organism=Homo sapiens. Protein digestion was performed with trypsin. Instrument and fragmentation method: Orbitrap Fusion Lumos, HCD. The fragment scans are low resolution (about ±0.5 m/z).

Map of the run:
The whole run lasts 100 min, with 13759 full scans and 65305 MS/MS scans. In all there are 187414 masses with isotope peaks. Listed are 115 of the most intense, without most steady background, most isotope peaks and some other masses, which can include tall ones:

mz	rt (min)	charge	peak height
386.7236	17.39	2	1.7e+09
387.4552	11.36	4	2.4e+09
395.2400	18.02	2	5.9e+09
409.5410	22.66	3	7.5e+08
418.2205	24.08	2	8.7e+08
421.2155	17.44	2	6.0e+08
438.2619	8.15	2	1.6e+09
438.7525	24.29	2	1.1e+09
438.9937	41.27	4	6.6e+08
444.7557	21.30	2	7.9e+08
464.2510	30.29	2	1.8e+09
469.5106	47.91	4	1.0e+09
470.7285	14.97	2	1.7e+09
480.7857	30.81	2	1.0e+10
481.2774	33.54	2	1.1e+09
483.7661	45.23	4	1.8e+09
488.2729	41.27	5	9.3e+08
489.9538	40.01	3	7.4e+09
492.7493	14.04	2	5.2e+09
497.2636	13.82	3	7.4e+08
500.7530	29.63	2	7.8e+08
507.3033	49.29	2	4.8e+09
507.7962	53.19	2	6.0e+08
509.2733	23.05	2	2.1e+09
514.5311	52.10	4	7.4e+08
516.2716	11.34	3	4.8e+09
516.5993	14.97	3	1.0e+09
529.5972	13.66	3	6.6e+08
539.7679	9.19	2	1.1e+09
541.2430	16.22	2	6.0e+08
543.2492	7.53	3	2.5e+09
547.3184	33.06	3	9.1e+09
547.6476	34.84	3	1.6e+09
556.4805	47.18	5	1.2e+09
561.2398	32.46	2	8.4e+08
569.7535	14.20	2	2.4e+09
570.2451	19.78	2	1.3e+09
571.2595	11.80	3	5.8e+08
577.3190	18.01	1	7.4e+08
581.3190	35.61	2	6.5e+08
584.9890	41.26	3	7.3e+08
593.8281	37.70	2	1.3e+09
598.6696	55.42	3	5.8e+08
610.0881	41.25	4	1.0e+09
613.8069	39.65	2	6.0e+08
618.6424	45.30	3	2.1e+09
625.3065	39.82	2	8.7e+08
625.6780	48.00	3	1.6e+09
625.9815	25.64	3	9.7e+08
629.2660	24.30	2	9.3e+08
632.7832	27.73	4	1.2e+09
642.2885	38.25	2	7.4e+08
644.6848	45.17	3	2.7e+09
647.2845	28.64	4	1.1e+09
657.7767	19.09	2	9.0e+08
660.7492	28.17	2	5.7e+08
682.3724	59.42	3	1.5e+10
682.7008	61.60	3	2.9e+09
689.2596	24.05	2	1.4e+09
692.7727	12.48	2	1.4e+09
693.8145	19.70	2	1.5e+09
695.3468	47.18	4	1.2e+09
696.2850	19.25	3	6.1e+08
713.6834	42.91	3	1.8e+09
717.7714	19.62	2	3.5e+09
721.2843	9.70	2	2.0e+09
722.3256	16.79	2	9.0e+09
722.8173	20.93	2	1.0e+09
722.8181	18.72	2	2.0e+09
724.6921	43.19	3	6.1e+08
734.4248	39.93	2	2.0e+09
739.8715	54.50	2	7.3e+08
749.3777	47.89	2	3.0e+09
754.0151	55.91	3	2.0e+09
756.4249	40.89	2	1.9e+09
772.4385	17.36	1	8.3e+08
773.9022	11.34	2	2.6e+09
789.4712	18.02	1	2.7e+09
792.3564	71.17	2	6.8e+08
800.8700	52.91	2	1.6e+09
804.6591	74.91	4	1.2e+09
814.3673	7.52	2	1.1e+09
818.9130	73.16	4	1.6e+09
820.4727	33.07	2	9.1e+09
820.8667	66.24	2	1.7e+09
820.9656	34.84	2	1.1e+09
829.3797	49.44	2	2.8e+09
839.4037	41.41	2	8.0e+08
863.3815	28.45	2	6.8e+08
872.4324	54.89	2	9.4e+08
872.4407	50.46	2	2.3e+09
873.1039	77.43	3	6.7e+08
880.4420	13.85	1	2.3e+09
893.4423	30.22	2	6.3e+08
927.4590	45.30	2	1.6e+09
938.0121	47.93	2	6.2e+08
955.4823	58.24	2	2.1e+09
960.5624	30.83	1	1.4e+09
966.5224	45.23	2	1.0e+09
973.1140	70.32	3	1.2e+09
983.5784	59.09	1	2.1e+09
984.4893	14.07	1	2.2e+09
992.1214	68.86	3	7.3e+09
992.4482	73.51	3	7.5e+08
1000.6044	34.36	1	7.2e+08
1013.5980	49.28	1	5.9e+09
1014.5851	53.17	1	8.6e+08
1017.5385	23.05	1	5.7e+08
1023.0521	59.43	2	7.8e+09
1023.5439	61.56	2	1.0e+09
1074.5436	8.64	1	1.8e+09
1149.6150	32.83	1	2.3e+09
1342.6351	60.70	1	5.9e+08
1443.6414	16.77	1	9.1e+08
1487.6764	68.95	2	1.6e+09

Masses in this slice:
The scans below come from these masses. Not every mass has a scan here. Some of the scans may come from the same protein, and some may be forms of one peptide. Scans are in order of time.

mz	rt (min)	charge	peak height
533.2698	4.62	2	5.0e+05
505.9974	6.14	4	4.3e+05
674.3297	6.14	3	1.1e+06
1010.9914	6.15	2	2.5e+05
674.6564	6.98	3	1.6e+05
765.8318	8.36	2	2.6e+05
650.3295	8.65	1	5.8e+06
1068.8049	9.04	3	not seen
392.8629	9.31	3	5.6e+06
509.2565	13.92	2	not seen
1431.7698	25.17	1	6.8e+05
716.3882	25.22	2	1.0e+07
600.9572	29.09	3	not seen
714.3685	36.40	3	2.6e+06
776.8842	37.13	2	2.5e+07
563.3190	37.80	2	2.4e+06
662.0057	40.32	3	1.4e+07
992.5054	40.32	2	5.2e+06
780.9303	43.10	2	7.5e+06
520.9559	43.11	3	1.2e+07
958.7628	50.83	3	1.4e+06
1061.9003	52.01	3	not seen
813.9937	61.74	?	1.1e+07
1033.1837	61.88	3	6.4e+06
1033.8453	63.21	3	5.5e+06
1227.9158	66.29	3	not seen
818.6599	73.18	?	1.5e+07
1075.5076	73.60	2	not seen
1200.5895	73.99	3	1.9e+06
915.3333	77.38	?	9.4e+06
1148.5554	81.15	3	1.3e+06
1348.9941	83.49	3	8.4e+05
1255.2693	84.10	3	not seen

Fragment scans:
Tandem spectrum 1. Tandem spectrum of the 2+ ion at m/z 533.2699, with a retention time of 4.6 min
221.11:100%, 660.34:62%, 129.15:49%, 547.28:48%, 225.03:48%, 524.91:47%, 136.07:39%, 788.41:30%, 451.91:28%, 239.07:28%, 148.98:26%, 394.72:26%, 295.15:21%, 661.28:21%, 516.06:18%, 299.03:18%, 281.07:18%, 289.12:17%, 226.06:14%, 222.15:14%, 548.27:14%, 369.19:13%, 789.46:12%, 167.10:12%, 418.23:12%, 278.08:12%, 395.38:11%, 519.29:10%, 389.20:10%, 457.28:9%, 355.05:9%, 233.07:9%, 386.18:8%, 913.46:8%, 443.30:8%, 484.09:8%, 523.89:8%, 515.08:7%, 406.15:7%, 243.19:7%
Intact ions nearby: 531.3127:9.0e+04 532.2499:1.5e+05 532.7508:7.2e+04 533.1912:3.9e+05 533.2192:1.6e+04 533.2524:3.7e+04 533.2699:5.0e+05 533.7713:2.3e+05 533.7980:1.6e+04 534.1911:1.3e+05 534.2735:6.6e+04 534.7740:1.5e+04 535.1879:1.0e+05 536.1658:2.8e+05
Matched peaks: 289.12 is y2, 418.23 is y3, 547.28 is y4, 660.34 is y5, 788.41 is y6, 394.72 is y6++, 451.91 is y7++, 278.08 is b2, 406.15 is b3, 519.29 is b4, 389.20 is b3-NH3, 548.27 is y4 isotope, 661.28 is y5 isotope, 789.46 is y6 isotope
First choice: YNKIEENR (99%)

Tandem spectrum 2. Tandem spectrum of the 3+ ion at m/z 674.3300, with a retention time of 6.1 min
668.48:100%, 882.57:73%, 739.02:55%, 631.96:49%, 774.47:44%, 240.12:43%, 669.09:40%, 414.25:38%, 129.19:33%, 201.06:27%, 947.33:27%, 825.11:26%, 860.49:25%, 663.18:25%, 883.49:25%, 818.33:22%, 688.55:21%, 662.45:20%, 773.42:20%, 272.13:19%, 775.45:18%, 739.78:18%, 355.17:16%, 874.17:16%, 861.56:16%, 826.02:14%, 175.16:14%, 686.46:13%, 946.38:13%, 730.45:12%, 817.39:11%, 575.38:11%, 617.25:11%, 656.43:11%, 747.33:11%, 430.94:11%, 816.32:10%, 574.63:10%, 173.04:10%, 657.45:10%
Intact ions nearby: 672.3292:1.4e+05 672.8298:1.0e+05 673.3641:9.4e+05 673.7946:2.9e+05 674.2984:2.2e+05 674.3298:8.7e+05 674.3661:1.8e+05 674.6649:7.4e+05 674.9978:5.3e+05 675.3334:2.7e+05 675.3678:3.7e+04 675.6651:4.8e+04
Matched peaks: 175.16 is y1, 414.25 is y4, 686.46 is y7, 773.42 is y8, 860.49 is y9, 430.94 is y9++, 574.63 is y11++, 631.96 is y12++, 688.55 is y13++, 739.02 is y14++, 774.47 is y15++, 825.11 is y16++, 882.57 is y17++, 946.38 is y18++, 240.12 is b2-H2O, 355.17 is b3-H2O, 861.56 is y9 isotope
First choice: EKDTATLNC(+57.02)QSSGSKPAAR (99%)

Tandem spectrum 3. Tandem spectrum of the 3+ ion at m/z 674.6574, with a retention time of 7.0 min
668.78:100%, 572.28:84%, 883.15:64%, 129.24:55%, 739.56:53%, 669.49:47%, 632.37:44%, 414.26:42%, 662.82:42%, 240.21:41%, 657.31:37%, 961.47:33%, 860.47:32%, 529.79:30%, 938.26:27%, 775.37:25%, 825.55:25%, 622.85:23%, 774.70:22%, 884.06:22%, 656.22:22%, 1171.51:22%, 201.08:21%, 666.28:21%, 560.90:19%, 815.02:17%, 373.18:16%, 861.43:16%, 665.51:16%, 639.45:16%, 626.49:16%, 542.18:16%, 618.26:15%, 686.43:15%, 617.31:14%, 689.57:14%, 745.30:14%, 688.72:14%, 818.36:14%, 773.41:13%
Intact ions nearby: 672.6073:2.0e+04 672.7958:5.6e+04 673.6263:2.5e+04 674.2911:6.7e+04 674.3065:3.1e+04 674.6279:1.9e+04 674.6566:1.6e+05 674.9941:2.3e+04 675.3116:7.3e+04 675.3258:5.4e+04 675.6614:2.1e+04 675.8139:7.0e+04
Relative to scan 2, this peptide measures about 0.98 Da heavier. Shared peaks include that scan's y4, y7, y8, y9, y12++ and y16++.
Matched peaks: 414.26 is y4, 542.18 is y5, 686.43 is y7, 773.41 is y8, 860.47 is y9, 632.37 is y12++, 739.56 is y14++, 775.37 is y15++, 825.55 is y16++, 883.15 is y17++, 373.18 is b3, 240.21 is b2-H2O, 618.26 is a6, 861.43 is y9 isotope
First choice: EKDTATLNC(+57.02)Q(+0.98)SSGSKPAAR (60%); alternatively EKDTATLN(+0.98)C(+57.02)QSSGSKPAAR (35%)
These differ only in where the modification sits.

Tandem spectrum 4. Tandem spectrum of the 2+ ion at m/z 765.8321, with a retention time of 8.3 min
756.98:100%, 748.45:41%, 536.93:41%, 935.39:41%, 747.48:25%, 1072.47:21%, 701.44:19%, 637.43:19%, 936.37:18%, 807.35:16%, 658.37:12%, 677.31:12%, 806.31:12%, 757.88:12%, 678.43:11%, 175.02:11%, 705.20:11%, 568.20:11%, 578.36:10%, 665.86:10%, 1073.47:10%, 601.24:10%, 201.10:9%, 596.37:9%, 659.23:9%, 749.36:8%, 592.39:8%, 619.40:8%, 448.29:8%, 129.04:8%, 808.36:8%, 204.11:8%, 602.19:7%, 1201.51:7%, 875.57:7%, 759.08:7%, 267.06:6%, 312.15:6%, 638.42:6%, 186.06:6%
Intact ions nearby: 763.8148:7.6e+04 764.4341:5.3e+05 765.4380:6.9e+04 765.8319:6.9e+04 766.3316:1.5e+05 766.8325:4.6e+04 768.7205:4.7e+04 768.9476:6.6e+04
Matched peaks: 175.02 is y1, 448.29 is y3, 807.35 is y6, 935.39 is y7, 1072.47 is y8, 536.93 is y8++, 1201.51 is y9, 601.24 is y9++, 665.86 is y10++, 701.44 is y11++, 201.10 is b2, 596.37 is b5, 592.39 is y9-H2O++, 312.15 is b3-H2O, 578.36 is b5-H2O, 568.20 is a5, 756.98 is prec-H2O++, 808.36 is y6 isotope, 1073.47 is y8 isotope
First choice: EAEEHQETQ(+0.98)C(+57.02)LR (70%); alternatively EAEEHQ(+0.98)ETQC(+57.02)LR (15%)
These differ only in where the modification sits.

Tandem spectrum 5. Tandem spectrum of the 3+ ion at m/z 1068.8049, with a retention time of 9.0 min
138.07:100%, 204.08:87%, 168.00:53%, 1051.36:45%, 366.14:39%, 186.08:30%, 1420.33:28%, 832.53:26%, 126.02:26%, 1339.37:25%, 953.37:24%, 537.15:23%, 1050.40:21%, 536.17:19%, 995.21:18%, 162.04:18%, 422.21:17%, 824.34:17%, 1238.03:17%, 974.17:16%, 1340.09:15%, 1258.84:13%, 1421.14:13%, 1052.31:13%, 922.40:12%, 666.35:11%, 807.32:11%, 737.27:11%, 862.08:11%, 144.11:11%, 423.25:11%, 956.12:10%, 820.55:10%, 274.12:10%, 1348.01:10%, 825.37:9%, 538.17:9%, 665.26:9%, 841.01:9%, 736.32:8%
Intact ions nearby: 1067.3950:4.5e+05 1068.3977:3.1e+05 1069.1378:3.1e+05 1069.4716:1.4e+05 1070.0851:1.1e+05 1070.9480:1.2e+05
Matched peaks: 204.08 is y2, 807.32 is y15++, 186.08 is y2-H2O, 953.37 is y8-H2O, 274.12 is a3
First choice: FGPRGDGSLSC(+57.02)NTEIGVGVSRSSC(+57.02)C(+57.02)C(+57.02)SLGK (35%)

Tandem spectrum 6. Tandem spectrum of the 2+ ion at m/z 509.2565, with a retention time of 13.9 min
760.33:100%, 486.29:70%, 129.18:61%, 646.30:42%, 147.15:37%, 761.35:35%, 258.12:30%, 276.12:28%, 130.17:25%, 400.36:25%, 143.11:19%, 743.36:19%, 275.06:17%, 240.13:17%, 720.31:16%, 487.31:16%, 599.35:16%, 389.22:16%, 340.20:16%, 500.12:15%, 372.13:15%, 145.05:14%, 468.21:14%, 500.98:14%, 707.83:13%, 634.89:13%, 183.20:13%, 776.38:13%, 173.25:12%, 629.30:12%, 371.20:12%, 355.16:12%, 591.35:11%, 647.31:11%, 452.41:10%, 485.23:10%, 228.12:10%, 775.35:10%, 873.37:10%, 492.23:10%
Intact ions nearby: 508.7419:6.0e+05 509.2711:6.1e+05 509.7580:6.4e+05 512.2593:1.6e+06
Matched peaks: 147.15 is y1, 276.12 is y2, 389.22 is y3, 486.29 is y4, 646.30 is y5, 760.33 is y6, 873.37 is y7, 145.05 is b2, 258.12 is b3, 372.13 is b4, 129.18 is y1-H2O, 371.20 is y3-H2O, 743.36 is y6-NH3, 240.13 is b3-H2O, 355.16 is b4-NH3, 629.30 is b6 or y5-NH3, 500.12 is prec-H2O++, 487.31 is y4 isotope, 647.31 is y5 isotope, 761.35 is y6 isotope
First choice: SGINC(+57.02)PIQ(+0.98)K (99%)

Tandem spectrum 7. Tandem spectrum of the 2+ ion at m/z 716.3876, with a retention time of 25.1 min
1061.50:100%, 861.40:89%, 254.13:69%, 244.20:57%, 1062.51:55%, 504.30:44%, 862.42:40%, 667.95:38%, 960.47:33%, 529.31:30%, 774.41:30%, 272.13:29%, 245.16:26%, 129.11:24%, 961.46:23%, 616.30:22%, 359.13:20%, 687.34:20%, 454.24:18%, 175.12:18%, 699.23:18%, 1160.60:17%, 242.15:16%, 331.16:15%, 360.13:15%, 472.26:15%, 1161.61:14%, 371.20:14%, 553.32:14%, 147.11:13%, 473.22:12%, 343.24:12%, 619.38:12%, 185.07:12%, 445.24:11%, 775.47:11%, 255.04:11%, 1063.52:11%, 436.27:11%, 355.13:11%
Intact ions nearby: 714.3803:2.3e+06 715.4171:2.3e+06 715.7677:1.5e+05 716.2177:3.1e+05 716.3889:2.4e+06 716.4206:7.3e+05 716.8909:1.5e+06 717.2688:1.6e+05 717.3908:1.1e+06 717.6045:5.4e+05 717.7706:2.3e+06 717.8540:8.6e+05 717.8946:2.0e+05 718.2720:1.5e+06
Matched peaks: 175.12 is y1, 272.13 is y2, 616.30 is y6, 687.34 is y7, 774.41 is y8, 242.15 is b2, 1061.50 is b10, 1160.60 is b11, 254.13 is y2-H2O, 371.20 is y3 or b3-H2O, 775.47 is y8 isotope, 1062.51 is b10 isotope, 1161.61 is b11 isotope
First choice: LQM(+15.99)RISAASSVPR (85%)

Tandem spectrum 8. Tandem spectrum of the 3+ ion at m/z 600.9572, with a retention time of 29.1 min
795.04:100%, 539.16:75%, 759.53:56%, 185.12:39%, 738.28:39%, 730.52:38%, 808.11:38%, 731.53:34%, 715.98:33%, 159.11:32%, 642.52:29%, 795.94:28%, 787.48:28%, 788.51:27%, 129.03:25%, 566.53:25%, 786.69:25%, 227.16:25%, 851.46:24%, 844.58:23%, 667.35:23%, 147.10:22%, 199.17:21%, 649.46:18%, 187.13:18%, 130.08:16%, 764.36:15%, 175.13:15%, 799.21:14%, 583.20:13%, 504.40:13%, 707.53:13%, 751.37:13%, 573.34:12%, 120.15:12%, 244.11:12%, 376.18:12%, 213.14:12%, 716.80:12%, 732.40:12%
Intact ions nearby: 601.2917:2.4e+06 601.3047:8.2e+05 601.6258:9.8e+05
Matched peaks: 147.10 is y1, 376.18 is y3, 504.40 is y4, 667.35 is y5, 738.28 is y6, 851.46 is y7, 642.52 is y11++, 715.98 is y12++, 759.53 is y13++, 808.11 is y14++, 539.16 is y14+++, 187.13 is b2, 649.46 is b12++, 129.03 is y1-H2O, 244.11 is y2-H2O, 159.11 is a2, 120.15 is F immonium
First choice: VSPSFSQNCLAYKNDK (99%)

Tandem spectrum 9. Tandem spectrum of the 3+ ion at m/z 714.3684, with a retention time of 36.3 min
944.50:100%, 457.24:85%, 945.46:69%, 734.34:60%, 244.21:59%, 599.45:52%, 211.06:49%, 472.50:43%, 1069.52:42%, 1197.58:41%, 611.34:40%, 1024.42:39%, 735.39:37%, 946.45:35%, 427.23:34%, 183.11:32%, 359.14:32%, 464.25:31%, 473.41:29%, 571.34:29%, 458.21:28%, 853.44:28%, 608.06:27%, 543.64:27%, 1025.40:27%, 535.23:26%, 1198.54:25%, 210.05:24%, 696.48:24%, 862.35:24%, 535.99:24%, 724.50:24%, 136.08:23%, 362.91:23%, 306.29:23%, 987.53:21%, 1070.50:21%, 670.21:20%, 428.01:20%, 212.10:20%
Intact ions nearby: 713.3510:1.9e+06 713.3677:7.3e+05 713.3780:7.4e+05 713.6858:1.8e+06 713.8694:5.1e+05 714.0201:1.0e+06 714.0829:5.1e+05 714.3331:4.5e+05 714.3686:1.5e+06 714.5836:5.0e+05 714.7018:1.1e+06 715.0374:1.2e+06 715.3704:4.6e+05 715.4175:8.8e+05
Matched peaks: 457.24 is y4, 571.34 is y5, 734.34 is y6, 944.50 is y8, 464.25 is b4, 611.34 is b5, 306.29 is b5++, 724.50 is b6, 362.91 is b6++, 853.44 is b7, 427.23 is b7++, 1069.52 is b9, 535.23 is b9++, 1197.58 is b10, 599.45 is b10++, 136.08 is Y immonium, 458.21 is y4 isotope, 735.39 is y6 isotope, 945.46 is y8 isotope, 1070.50 is b9 isotope, 1198.54 is b10 isotope
First choice: RGHLFLQ(+0.98)TDQPIYNPGQR (40%)

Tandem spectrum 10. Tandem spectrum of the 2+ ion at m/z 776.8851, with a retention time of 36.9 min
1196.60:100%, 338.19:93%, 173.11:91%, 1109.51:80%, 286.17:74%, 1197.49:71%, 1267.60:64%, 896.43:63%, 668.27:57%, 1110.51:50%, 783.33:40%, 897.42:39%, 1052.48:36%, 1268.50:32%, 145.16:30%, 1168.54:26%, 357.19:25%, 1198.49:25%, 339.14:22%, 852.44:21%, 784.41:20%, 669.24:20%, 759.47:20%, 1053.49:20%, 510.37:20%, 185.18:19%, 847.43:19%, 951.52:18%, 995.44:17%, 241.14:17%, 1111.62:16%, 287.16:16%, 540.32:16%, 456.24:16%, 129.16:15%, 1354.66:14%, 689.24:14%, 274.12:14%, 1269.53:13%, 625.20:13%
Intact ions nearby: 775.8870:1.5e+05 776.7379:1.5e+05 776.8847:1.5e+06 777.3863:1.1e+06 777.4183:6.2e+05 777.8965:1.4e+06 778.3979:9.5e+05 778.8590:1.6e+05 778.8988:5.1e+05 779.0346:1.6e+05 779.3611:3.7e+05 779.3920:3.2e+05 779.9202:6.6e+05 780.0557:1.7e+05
Matched peaks: 338.19 is y2, 510.37 is y4, 668.27 is y6, 783.33 is y7, 896.43 is y8, 995.44 is y9, 1052.48 is y10, 1109.51 is y11, 1196.60 is y12, 1267.60 is y13, 173.11 is b2, 286.17 is b3, 357.19 is b4, 540.32 is b7-H2O, 145.16 is a2, 669.24 is y6 isotope, 784.41 is y7 isotope, 897.42 is y8 isotope, 1053.49 is y10 isotope, 1110.51 is y11 isotope, 1197.49 is y12 isotope, 1268.50 is y13 isotope
First choice: TALASGGVLDASGDYR (99%)

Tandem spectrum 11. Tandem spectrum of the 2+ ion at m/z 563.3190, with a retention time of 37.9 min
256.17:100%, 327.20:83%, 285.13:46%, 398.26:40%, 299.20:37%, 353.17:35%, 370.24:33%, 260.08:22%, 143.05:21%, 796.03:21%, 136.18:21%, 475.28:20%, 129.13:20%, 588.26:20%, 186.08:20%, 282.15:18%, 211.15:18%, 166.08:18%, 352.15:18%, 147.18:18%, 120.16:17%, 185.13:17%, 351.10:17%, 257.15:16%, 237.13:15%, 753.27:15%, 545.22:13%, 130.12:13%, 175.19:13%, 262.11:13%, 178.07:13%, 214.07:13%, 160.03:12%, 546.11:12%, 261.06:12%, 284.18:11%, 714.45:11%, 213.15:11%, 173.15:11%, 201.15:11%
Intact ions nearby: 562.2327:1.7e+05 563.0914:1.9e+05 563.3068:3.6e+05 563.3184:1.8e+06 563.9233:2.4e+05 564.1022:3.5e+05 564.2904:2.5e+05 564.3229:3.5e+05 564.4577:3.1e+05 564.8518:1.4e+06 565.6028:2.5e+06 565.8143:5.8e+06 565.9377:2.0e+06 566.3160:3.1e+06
Matched peaks: 147.18 is y1, 260.08 is y2, 186.08 is b2, 753.27 is b6, 129.13 is y1-H2O, 588.26 is b5-H2O, 120.16 is F immonium, 136.18 is Y immonium
First choice: QGKYEFILK (75%); alternatively GLKAFYDAIK (10%)
More than one peptide fits the precursor and some of the fragments.

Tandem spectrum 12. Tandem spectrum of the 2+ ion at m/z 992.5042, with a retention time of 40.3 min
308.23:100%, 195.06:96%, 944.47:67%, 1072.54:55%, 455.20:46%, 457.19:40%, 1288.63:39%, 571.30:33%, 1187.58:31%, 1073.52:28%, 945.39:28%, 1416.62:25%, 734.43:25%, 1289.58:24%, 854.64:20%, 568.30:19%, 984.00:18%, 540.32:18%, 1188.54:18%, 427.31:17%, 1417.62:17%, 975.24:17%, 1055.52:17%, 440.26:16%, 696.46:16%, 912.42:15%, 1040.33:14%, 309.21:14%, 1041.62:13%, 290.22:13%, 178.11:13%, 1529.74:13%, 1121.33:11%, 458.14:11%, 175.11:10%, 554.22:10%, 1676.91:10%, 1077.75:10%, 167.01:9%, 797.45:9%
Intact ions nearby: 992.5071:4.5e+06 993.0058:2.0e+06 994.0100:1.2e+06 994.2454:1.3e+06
Matched peaks: 175.11 is y1, 457.19 is y4, 571.30 is y5, 734.43 is y6, 944.47 is y8, 1072.54 is y9, 1187.58 is y10, 1288.63 is y11, 1416.62 is y12, 1529.74 is y13, 1676.91 is y14, 195.06 is b2, 308.23 is b3, 455.20 is b4, 568.30 is b5, 696.46 is b6, 797.45 is b7, 912.42 is b8, 440.26 is y4-NH3, 554.22 is y5-NH3, 1055.52 is y9-NH3, 290.22 is b3-H2O, 167.01 is a2, 427.31 is a4, 540.32 is a5, 458.14 is y4 isotope, 945.39 is y8 isotope, 1073.52 is y9 isotope, 1188.54 is y10 isotope, 1289.58 is y11 isotope, 1417.62 is y12 isotope
First choice: GHLFLQTDQPIYNPGQR (99%)

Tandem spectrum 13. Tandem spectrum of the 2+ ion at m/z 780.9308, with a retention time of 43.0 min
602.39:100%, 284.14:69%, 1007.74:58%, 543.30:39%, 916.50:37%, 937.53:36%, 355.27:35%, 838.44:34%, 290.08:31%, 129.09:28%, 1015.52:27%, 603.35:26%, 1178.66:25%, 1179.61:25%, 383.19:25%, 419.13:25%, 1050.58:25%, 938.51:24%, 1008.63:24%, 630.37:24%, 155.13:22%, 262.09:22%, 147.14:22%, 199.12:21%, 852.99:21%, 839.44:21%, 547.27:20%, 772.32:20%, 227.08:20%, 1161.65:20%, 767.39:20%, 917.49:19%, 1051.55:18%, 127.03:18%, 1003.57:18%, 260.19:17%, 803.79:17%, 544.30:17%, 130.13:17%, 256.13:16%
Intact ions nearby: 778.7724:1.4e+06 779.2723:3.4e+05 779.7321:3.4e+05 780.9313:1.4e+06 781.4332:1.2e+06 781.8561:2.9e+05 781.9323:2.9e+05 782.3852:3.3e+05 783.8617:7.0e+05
Matched peaks: 147.14 is y1, 260.19 is y2, 543.30 is y4, 630.37 is y5, 767.39 is y6, 838.44 is y7, 937.53 is y8, 1050.58 is y9, 1178.66 is y10, 155.13 is b2, 284.14 is b3, 383.19 is b4, 129.09 is y1-H2O, 1161.65 is y10-NH3, 127.03 is a2, 256.13 is a3, 355.27 is a4, 544.30 is y4 isotope, 839.44 is y7 isotope, 938.51 is y8 isotope, 1051.55 is y9 isotope
First choice: GPEVQLVAHSPWLK (99%)

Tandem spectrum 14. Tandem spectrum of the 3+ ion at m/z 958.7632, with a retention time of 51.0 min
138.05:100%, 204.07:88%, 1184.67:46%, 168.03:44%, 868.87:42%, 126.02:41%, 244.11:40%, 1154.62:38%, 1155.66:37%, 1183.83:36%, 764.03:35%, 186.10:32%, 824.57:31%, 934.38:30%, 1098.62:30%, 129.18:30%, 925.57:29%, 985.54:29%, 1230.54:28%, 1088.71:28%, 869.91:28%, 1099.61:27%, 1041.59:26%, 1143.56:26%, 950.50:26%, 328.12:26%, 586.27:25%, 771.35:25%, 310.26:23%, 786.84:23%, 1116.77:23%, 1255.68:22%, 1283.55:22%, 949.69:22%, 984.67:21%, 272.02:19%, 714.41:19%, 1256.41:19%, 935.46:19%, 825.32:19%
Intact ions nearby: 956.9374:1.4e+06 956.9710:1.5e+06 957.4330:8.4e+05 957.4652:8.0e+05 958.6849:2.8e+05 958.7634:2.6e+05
Matched peaks: -
First choice: unknown

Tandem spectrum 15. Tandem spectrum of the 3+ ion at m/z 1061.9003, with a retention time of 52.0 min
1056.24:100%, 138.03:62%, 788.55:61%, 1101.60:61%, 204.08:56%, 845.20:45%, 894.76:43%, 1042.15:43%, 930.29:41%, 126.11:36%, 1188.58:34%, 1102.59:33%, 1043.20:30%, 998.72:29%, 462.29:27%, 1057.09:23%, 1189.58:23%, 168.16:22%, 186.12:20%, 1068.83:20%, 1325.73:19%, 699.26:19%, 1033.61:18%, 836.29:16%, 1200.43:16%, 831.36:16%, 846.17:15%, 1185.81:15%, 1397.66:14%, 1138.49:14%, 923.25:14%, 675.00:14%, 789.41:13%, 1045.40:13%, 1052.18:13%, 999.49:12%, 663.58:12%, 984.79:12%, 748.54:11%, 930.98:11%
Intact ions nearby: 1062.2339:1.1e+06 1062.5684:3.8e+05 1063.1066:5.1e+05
Matched peaks: 462.29 is y4, 1101.60 is y9, 1188.58 is y10, 1325.73 is y11, 663.58 is y11++, 699.26 is y12++, 748.54 is y13++, 1138.49 is y20++, 923.25 is y24+++, 675.00 is b12++, 788.55 is b14++, 845.20 is b15++, 894.76 is b16++, 930.29 is b17++, 998.72 is b18++, 1042.15 is b19++, 1185.81 is y21-H2O++, 1056.24 is prec-H2O+++, 1102.59 is y9 isotope, 1189.58 is y10 isotope
First choice: SC(+57.02)GLHQLLRGPEVQLVAHSPWLKDSLSR (90%)

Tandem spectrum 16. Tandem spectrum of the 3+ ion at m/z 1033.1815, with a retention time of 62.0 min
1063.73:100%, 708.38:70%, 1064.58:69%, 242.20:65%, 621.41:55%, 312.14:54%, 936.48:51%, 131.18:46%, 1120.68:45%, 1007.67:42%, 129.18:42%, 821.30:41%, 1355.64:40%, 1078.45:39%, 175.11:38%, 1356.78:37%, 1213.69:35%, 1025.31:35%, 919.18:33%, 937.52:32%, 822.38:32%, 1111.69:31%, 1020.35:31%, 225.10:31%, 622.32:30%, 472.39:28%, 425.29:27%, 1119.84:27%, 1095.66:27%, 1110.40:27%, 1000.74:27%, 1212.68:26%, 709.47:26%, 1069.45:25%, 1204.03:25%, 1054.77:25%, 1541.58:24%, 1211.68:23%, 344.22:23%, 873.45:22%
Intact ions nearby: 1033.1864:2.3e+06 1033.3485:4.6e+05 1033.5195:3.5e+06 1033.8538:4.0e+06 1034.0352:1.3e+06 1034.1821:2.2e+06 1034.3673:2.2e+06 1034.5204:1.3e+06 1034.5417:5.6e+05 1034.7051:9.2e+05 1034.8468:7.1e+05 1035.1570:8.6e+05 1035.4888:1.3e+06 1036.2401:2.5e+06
Matched peaks: 175.11 is y1, 312.14 is y2, 425.29 is y3, 621.41 is y5, 708.38 is y6, 821.30 is y7, 936.48 is y8, 1064.58 is y9, 1211.68 is y10, 1355.64 is y12, 1541.58 is y14, 1063.73 is y19++, 1119.84 is y20++, 242.20 is b2, 472.39 is b4, 1054.77 is y19-H2O++, 1204.03 is y21-H2O++, 225.10 is b2-NH3, 622.32 is y5 isotope, 709.47 is y6 isotope, 937.52 is y8 isotope, 1356.78 is y12 isotope
First choice: LQETSNWLLSQQQADGSFQDLSPVIHR (99%)

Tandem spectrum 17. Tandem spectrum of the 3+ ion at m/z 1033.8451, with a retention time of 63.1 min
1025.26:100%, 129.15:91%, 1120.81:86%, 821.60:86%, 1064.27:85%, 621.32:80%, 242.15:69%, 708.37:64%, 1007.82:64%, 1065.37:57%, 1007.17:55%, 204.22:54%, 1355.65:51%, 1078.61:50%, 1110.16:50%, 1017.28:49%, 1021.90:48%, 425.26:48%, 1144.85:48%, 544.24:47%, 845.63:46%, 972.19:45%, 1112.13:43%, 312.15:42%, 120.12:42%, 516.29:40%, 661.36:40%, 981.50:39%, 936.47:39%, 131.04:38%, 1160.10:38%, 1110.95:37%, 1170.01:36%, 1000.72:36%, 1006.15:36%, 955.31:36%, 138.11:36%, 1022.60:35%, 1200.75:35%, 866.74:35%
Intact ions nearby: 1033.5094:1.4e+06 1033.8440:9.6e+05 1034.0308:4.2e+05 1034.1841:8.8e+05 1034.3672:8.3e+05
Matched peaks: 312.15 is y2, 425.26 is y3, 621.32 is y5, 708.37 is y6, 821.60 is y7, 936.47 is y8, 1355.65 is y12, 1007.82 is y18++, 1064.27 is y19++, 1120.81 is y20++, 242.15 is b2, 120.12 is F immonium
First choice: LQETSNWLLSQQ(+0.98)QADGSFQDLSPVIHR via the M+1 peak (45%); alternatively LQETSNWLLSQ(+0.98)QQADGSFQDLSPVIHR via the M+1 peak (40%)

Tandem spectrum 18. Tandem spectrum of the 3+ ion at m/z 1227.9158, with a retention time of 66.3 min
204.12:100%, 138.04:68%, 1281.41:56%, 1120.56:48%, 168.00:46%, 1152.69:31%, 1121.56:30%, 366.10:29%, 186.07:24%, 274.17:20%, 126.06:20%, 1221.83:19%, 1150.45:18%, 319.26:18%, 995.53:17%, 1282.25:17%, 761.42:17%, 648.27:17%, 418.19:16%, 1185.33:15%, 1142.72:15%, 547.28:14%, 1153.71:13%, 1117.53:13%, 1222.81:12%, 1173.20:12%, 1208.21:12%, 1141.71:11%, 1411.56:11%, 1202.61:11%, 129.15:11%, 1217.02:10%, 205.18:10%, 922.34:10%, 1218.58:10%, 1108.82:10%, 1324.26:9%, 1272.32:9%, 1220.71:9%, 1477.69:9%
Matched peaks: 204.12 is y2, 319.26 is y3, 547.28 is y5, 274.17 is y5++, 648.27 is y6, 761.42 is y7, 1120.56 is y10, 1152.69 is y21++, 1217.02 is y22++, 1324.26 is y24++, 1477.69 is y27++, 922.34 is b8, 1150.45 is b10, 995.53 is b18++, 1281.41 is b23++, 1411.56 is b25++, 129.15 is y1-H2O, 186.07 is y2-H2O, 1218.58 is y11-NH3, 1208.21 is y22-H2O++, 418.19 is y4 or b4, 1121.56 is y10 isotope
First choice: GTVC(+57.02)FYGHLDVQ(+0.98)PADRGDGWLTDPYVLTEVDGK (45%); alternatively GTVC(+57.02)FYGHLDVQPADRGDGWLTDPYVLTEVDGK via the M+1 peak (45%)
Deamidation and a 13C precursor both add about 1 Da.

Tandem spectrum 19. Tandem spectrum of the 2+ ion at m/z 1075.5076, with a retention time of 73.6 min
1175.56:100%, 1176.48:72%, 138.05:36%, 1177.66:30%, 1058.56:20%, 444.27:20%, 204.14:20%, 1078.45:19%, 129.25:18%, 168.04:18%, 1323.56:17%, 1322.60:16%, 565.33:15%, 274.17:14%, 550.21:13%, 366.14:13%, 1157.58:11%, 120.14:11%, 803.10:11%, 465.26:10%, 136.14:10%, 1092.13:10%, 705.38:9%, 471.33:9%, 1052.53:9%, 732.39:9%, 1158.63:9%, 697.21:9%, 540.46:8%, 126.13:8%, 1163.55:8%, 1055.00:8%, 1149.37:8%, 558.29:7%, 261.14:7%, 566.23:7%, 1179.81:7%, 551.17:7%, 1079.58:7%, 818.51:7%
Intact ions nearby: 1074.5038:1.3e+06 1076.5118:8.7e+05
Matched peaks: 444.27 is y4, 705.38 is y7, 818.51 is y8, 1078.45 is y10, 1175.56 is y11, 1322.60 is y12, 261.14 is b2, 1157.58 is y11-H2O, 550.21 is b5-H2O, 697.21 is b6-H2O, 120.14 is F immonium, 136.14 is Y immonium, 1079.58 is y10 isotope, 1158.63 is y11-H2O isotope, 1176.48 is y11 isotope
First choice: Q(+0.98)MSYGFLFPPYLSSSPEAK (90%)

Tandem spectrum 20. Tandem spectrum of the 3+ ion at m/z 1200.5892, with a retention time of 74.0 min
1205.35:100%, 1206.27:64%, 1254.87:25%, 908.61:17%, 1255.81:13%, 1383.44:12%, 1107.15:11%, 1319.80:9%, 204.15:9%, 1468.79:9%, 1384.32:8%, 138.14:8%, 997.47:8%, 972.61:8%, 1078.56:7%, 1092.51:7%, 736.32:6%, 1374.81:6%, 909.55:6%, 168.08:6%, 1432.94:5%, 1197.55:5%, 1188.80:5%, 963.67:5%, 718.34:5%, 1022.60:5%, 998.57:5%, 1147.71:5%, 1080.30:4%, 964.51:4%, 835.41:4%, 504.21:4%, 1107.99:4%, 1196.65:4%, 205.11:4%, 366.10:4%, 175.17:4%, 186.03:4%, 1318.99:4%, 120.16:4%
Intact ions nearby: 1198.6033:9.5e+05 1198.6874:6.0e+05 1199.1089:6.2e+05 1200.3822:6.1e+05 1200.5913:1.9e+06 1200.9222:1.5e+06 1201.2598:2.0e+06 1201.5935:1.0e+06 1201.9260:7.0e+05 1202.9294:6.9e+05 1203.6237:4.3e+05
Matched peaks: 175.17 is y1, 997.47 is y7, 908.61 is y15++, 972.61 is y16++, 1078.56 is y18++, 1107.15 is y19++, 1205.35 is y21++, 1254.87 is y22++, 1383.44 is y24++, 1432.94 is y25++, 736.32 is b7, 835.41 is b8, 1092.51 is b10, 1147.71 is y20-H2O++, 718.34 is b7-H2O, 120.16 is F immonium, 998.57 is y7 isotope
First choice: ECVGFEAVQEVPVGLVQPASATLYDYYNPERR (90%)

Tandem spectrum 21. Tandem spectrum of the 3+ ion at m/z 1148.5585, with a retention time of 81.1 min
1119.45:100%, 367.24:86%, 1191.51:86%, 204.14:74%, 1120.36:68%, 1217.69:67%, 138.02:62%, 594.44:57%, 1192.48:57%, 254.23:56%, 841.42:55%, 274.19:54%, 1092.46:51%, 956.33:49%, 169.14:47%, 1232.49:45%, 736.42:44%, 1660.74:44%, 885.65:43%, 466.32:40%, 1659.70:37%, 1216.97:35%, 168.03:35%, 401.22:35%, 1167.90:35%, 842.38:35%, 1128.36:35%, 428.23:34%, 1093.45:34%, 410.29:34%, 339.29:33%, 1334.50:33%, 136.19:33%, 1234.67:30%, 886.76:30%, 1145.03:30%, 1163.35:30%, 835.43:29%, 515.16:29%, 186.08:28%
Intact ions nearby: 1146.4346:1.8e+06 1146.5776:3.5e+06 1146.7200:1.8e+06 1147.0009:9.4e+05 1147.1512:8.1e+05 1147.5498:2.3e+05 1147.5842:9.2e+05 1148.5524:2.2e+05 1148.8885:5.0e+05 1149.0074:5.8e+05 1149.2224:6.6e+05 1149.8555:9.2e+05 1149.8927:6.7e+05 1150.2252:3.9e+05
Against scan 20, this peptide measures about 156.09 Da lighter. The peaks in common include scan 20's b7, b8 and b10. Moved by the same mass: scan 20's y7 to 841.42 (y6 here).
Matched peaks: 401.22 is y3, 515.16 is y4, 841.42 is y6, 956.33 is y7, 1119.45 is y8, 1232.49 is y9, 1659.70 is y14, 736.42 is b7, 835.43 is b8, 1092.46 is b10, 1191.51 is b11, 1163.35 is b23++, 186.08 is b4-H2O++, 136.19 is Y immonium, 842.38 is y6 isotope, 1093.45 is b10 isotope, 1120.36 is y8 isotope, 1192.48 is b11 isotope, 1660.74 is y14 isotope
First choice: ECVGFEAVQEVPVGLVQPASATLYDYYNPER (90%)

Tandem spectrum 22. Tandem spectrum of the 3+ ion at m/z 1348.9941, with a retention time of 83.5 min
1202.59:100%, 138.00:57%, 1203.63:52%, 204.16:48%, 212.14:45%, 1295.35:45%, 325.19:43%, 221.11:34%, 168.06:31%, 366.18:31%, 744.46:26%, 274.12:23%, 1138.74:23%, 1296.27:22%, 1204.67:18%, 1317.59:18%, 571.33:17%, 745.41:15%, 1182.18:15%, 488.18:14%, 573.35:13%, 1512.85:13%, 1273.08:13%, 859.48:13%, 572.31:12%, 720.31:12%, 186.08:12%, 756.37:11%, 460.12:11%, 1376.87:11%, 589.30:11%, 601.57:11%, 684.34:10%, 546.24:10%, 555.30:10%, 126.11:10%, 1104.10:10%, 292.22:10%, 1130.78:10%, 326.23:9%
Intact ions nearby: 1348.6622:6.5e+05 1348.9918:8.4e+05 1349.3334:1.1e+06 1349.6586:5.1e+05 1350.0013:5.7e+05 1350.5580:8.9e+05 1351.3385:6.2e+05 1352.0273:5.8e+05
Matched peaks: 572.31 is y4, 744.46 is y6, 859.48 is y7, 1202.59 is y10, 1317.59 is y11, 1138.74 is y20++, 1182.18 is y21++, 1295.35 is y23++, 1376.87 is y24++, 460.12 is b4, 573.35 is b5, 221.11 is a2, 555.30 is b5-H2O or y4-NH3, 745.41 is y6 isotope, 1203.63 is y10 isotope
First choice: TFPNLYTLATGLYPESHGIVGNSMYDPVFDATFHLR via the M+1 peak (85%)

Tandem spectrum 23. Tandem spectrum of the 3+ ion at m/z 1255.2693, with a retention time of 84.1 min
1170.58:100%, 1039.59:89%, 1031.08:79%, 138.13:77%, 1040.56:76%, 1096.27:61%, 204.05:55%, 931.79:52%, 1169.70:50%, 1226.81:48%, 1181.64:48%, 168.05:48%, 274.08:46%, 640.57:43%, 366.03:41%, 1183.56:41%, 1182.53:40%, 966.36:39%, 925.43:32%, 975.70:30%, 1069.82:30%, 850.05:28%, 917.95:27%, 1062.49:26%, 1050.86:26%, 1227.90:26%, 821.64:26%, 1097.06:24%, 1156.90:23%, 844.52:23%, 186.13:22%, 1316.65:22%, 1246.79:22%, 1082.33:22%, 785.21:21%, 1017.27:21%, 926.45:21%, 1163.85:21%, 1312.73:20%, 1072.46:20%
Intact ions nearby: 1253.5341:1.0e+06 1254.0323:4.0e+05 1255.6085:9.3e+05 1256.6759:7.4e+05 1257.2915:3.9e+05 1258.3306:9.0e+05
Matched peaks: -
First choice: unidentified

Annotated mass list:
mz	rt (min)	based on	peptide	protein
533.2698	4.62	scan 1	YNKIEENR	ECM2
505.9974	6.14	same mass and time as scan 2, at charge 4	EKDTATLNC(+57.02)QSSGSKPAAR	CADM3
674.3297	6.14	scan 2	EKDTATLNC(+57.02)QSSGSKPAAR	CADM3
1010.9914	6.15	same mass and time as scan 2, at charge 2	EKDTATLNC(+57.02)QSSGSKPAAR	CADM3
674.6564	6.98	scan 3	EKDTATLNC(+57.02)Q(+0.98)SSGSKPAAR (site uncertain)	CADM3
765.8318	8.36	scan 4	EAEEHQETQ(+0.98)C(+57.02)LR (site uncertain)	RARRES2
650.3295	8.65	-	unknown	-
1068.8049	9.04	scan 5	FGPRGDGSLSC(+57.02)NTEIGVGVSRSSC(+57.02)C(+57.02)C(+57.02)SLGK (only a guess)	-
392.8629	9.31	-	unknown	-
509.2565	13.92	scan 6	SGINC(+57.02)PIQ(+0.98)K	NPC2
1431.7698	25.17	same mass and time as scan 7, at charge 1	LQM(+15.99)RISAASSVPR	-
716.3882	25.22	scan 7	LQM(+15.99)RISAASSVPR	-
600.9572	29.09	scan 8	VSPSFSQNCLAYKNDK	ENPP2
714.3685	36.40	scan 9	RGHLFLQ(+0.98)TDQPIYNPGQR (only a guess)	C4B (or a close relative), if the peptide is right
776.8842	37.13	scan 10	TALASGGVLDASGDYR	B4GAT1
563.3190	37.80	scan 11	QGKYEFILK (uncertain)	C8B, if the peptide is right
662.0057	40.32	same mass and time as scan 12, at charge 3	GHLFLQTDQPIYNPGQR	C4B (or a close relative)
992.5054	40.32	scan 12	GHLFLQTDQPIYNPGQR	C4B (or a close relative)
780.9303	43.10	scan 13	GPEVQLVAHSPWLK	C4B (or a close relative)
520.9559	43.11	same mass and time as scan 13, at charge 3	GPEVQLVAHSPWLK	C4B (or a close relative)
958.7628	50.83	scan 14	unknown	-
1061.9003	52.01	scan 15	SC(+57.02)GLHQLLRGPEVQLVAHSPWLKDSLSR	C4B (or a close relative)
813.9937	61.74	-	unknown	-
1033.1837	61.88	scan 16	LQETSNWLLSQQQADGSFQDLSPVIHR	C4B
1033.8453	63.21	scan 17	LQETSNWLLSQQ(+0.98)QADGSFQDLSPVIHR via the M+1 peak (uncertain)	C4B
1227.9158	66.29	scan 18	GTVC(+57.02)FYGHLDVQ(+0.98)PADRGDGWLTDPYVLTEVDGK (uncertain)	CNDP1
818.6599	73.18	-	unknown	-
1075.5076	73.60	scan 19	Q(+0.98)MSYGFLFPPYLSSSPEAK	ENPP2
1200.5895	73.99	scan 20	ECVGFEAVQEVPVGLVQPASATLYDYYNPERR	C4B (or a close relative)
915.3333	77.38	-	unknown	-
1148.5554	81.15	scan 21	ECVGFEAVQEVPVGLVQPASATLYDYYNPER	C4B (or a close relative)
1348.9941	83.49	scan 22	TFPNLYTLATGLYPESHGIVGNSMYDPVFDATFHLR via the M+1 peak	ENPP2
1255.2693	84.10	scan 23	unknown	-

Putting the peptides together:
- Scans 8, 19 and 22: 3 peptides of Autotaxin (ENPP2, Q13822). These scans cover residues 210-245 and 659-693 of its 863 residues.
- Scans 12, 13, 15, 16, 17, 20 and 21: 6 peptides of Complement C4-B (C4B, P0C0L5). These scans cover residues 96-123, 139-155, 1100-1126 and 1534-1565 of its 1744 residues. 5 of the peptides could also come from a close relative. Scan 9 may belong here too.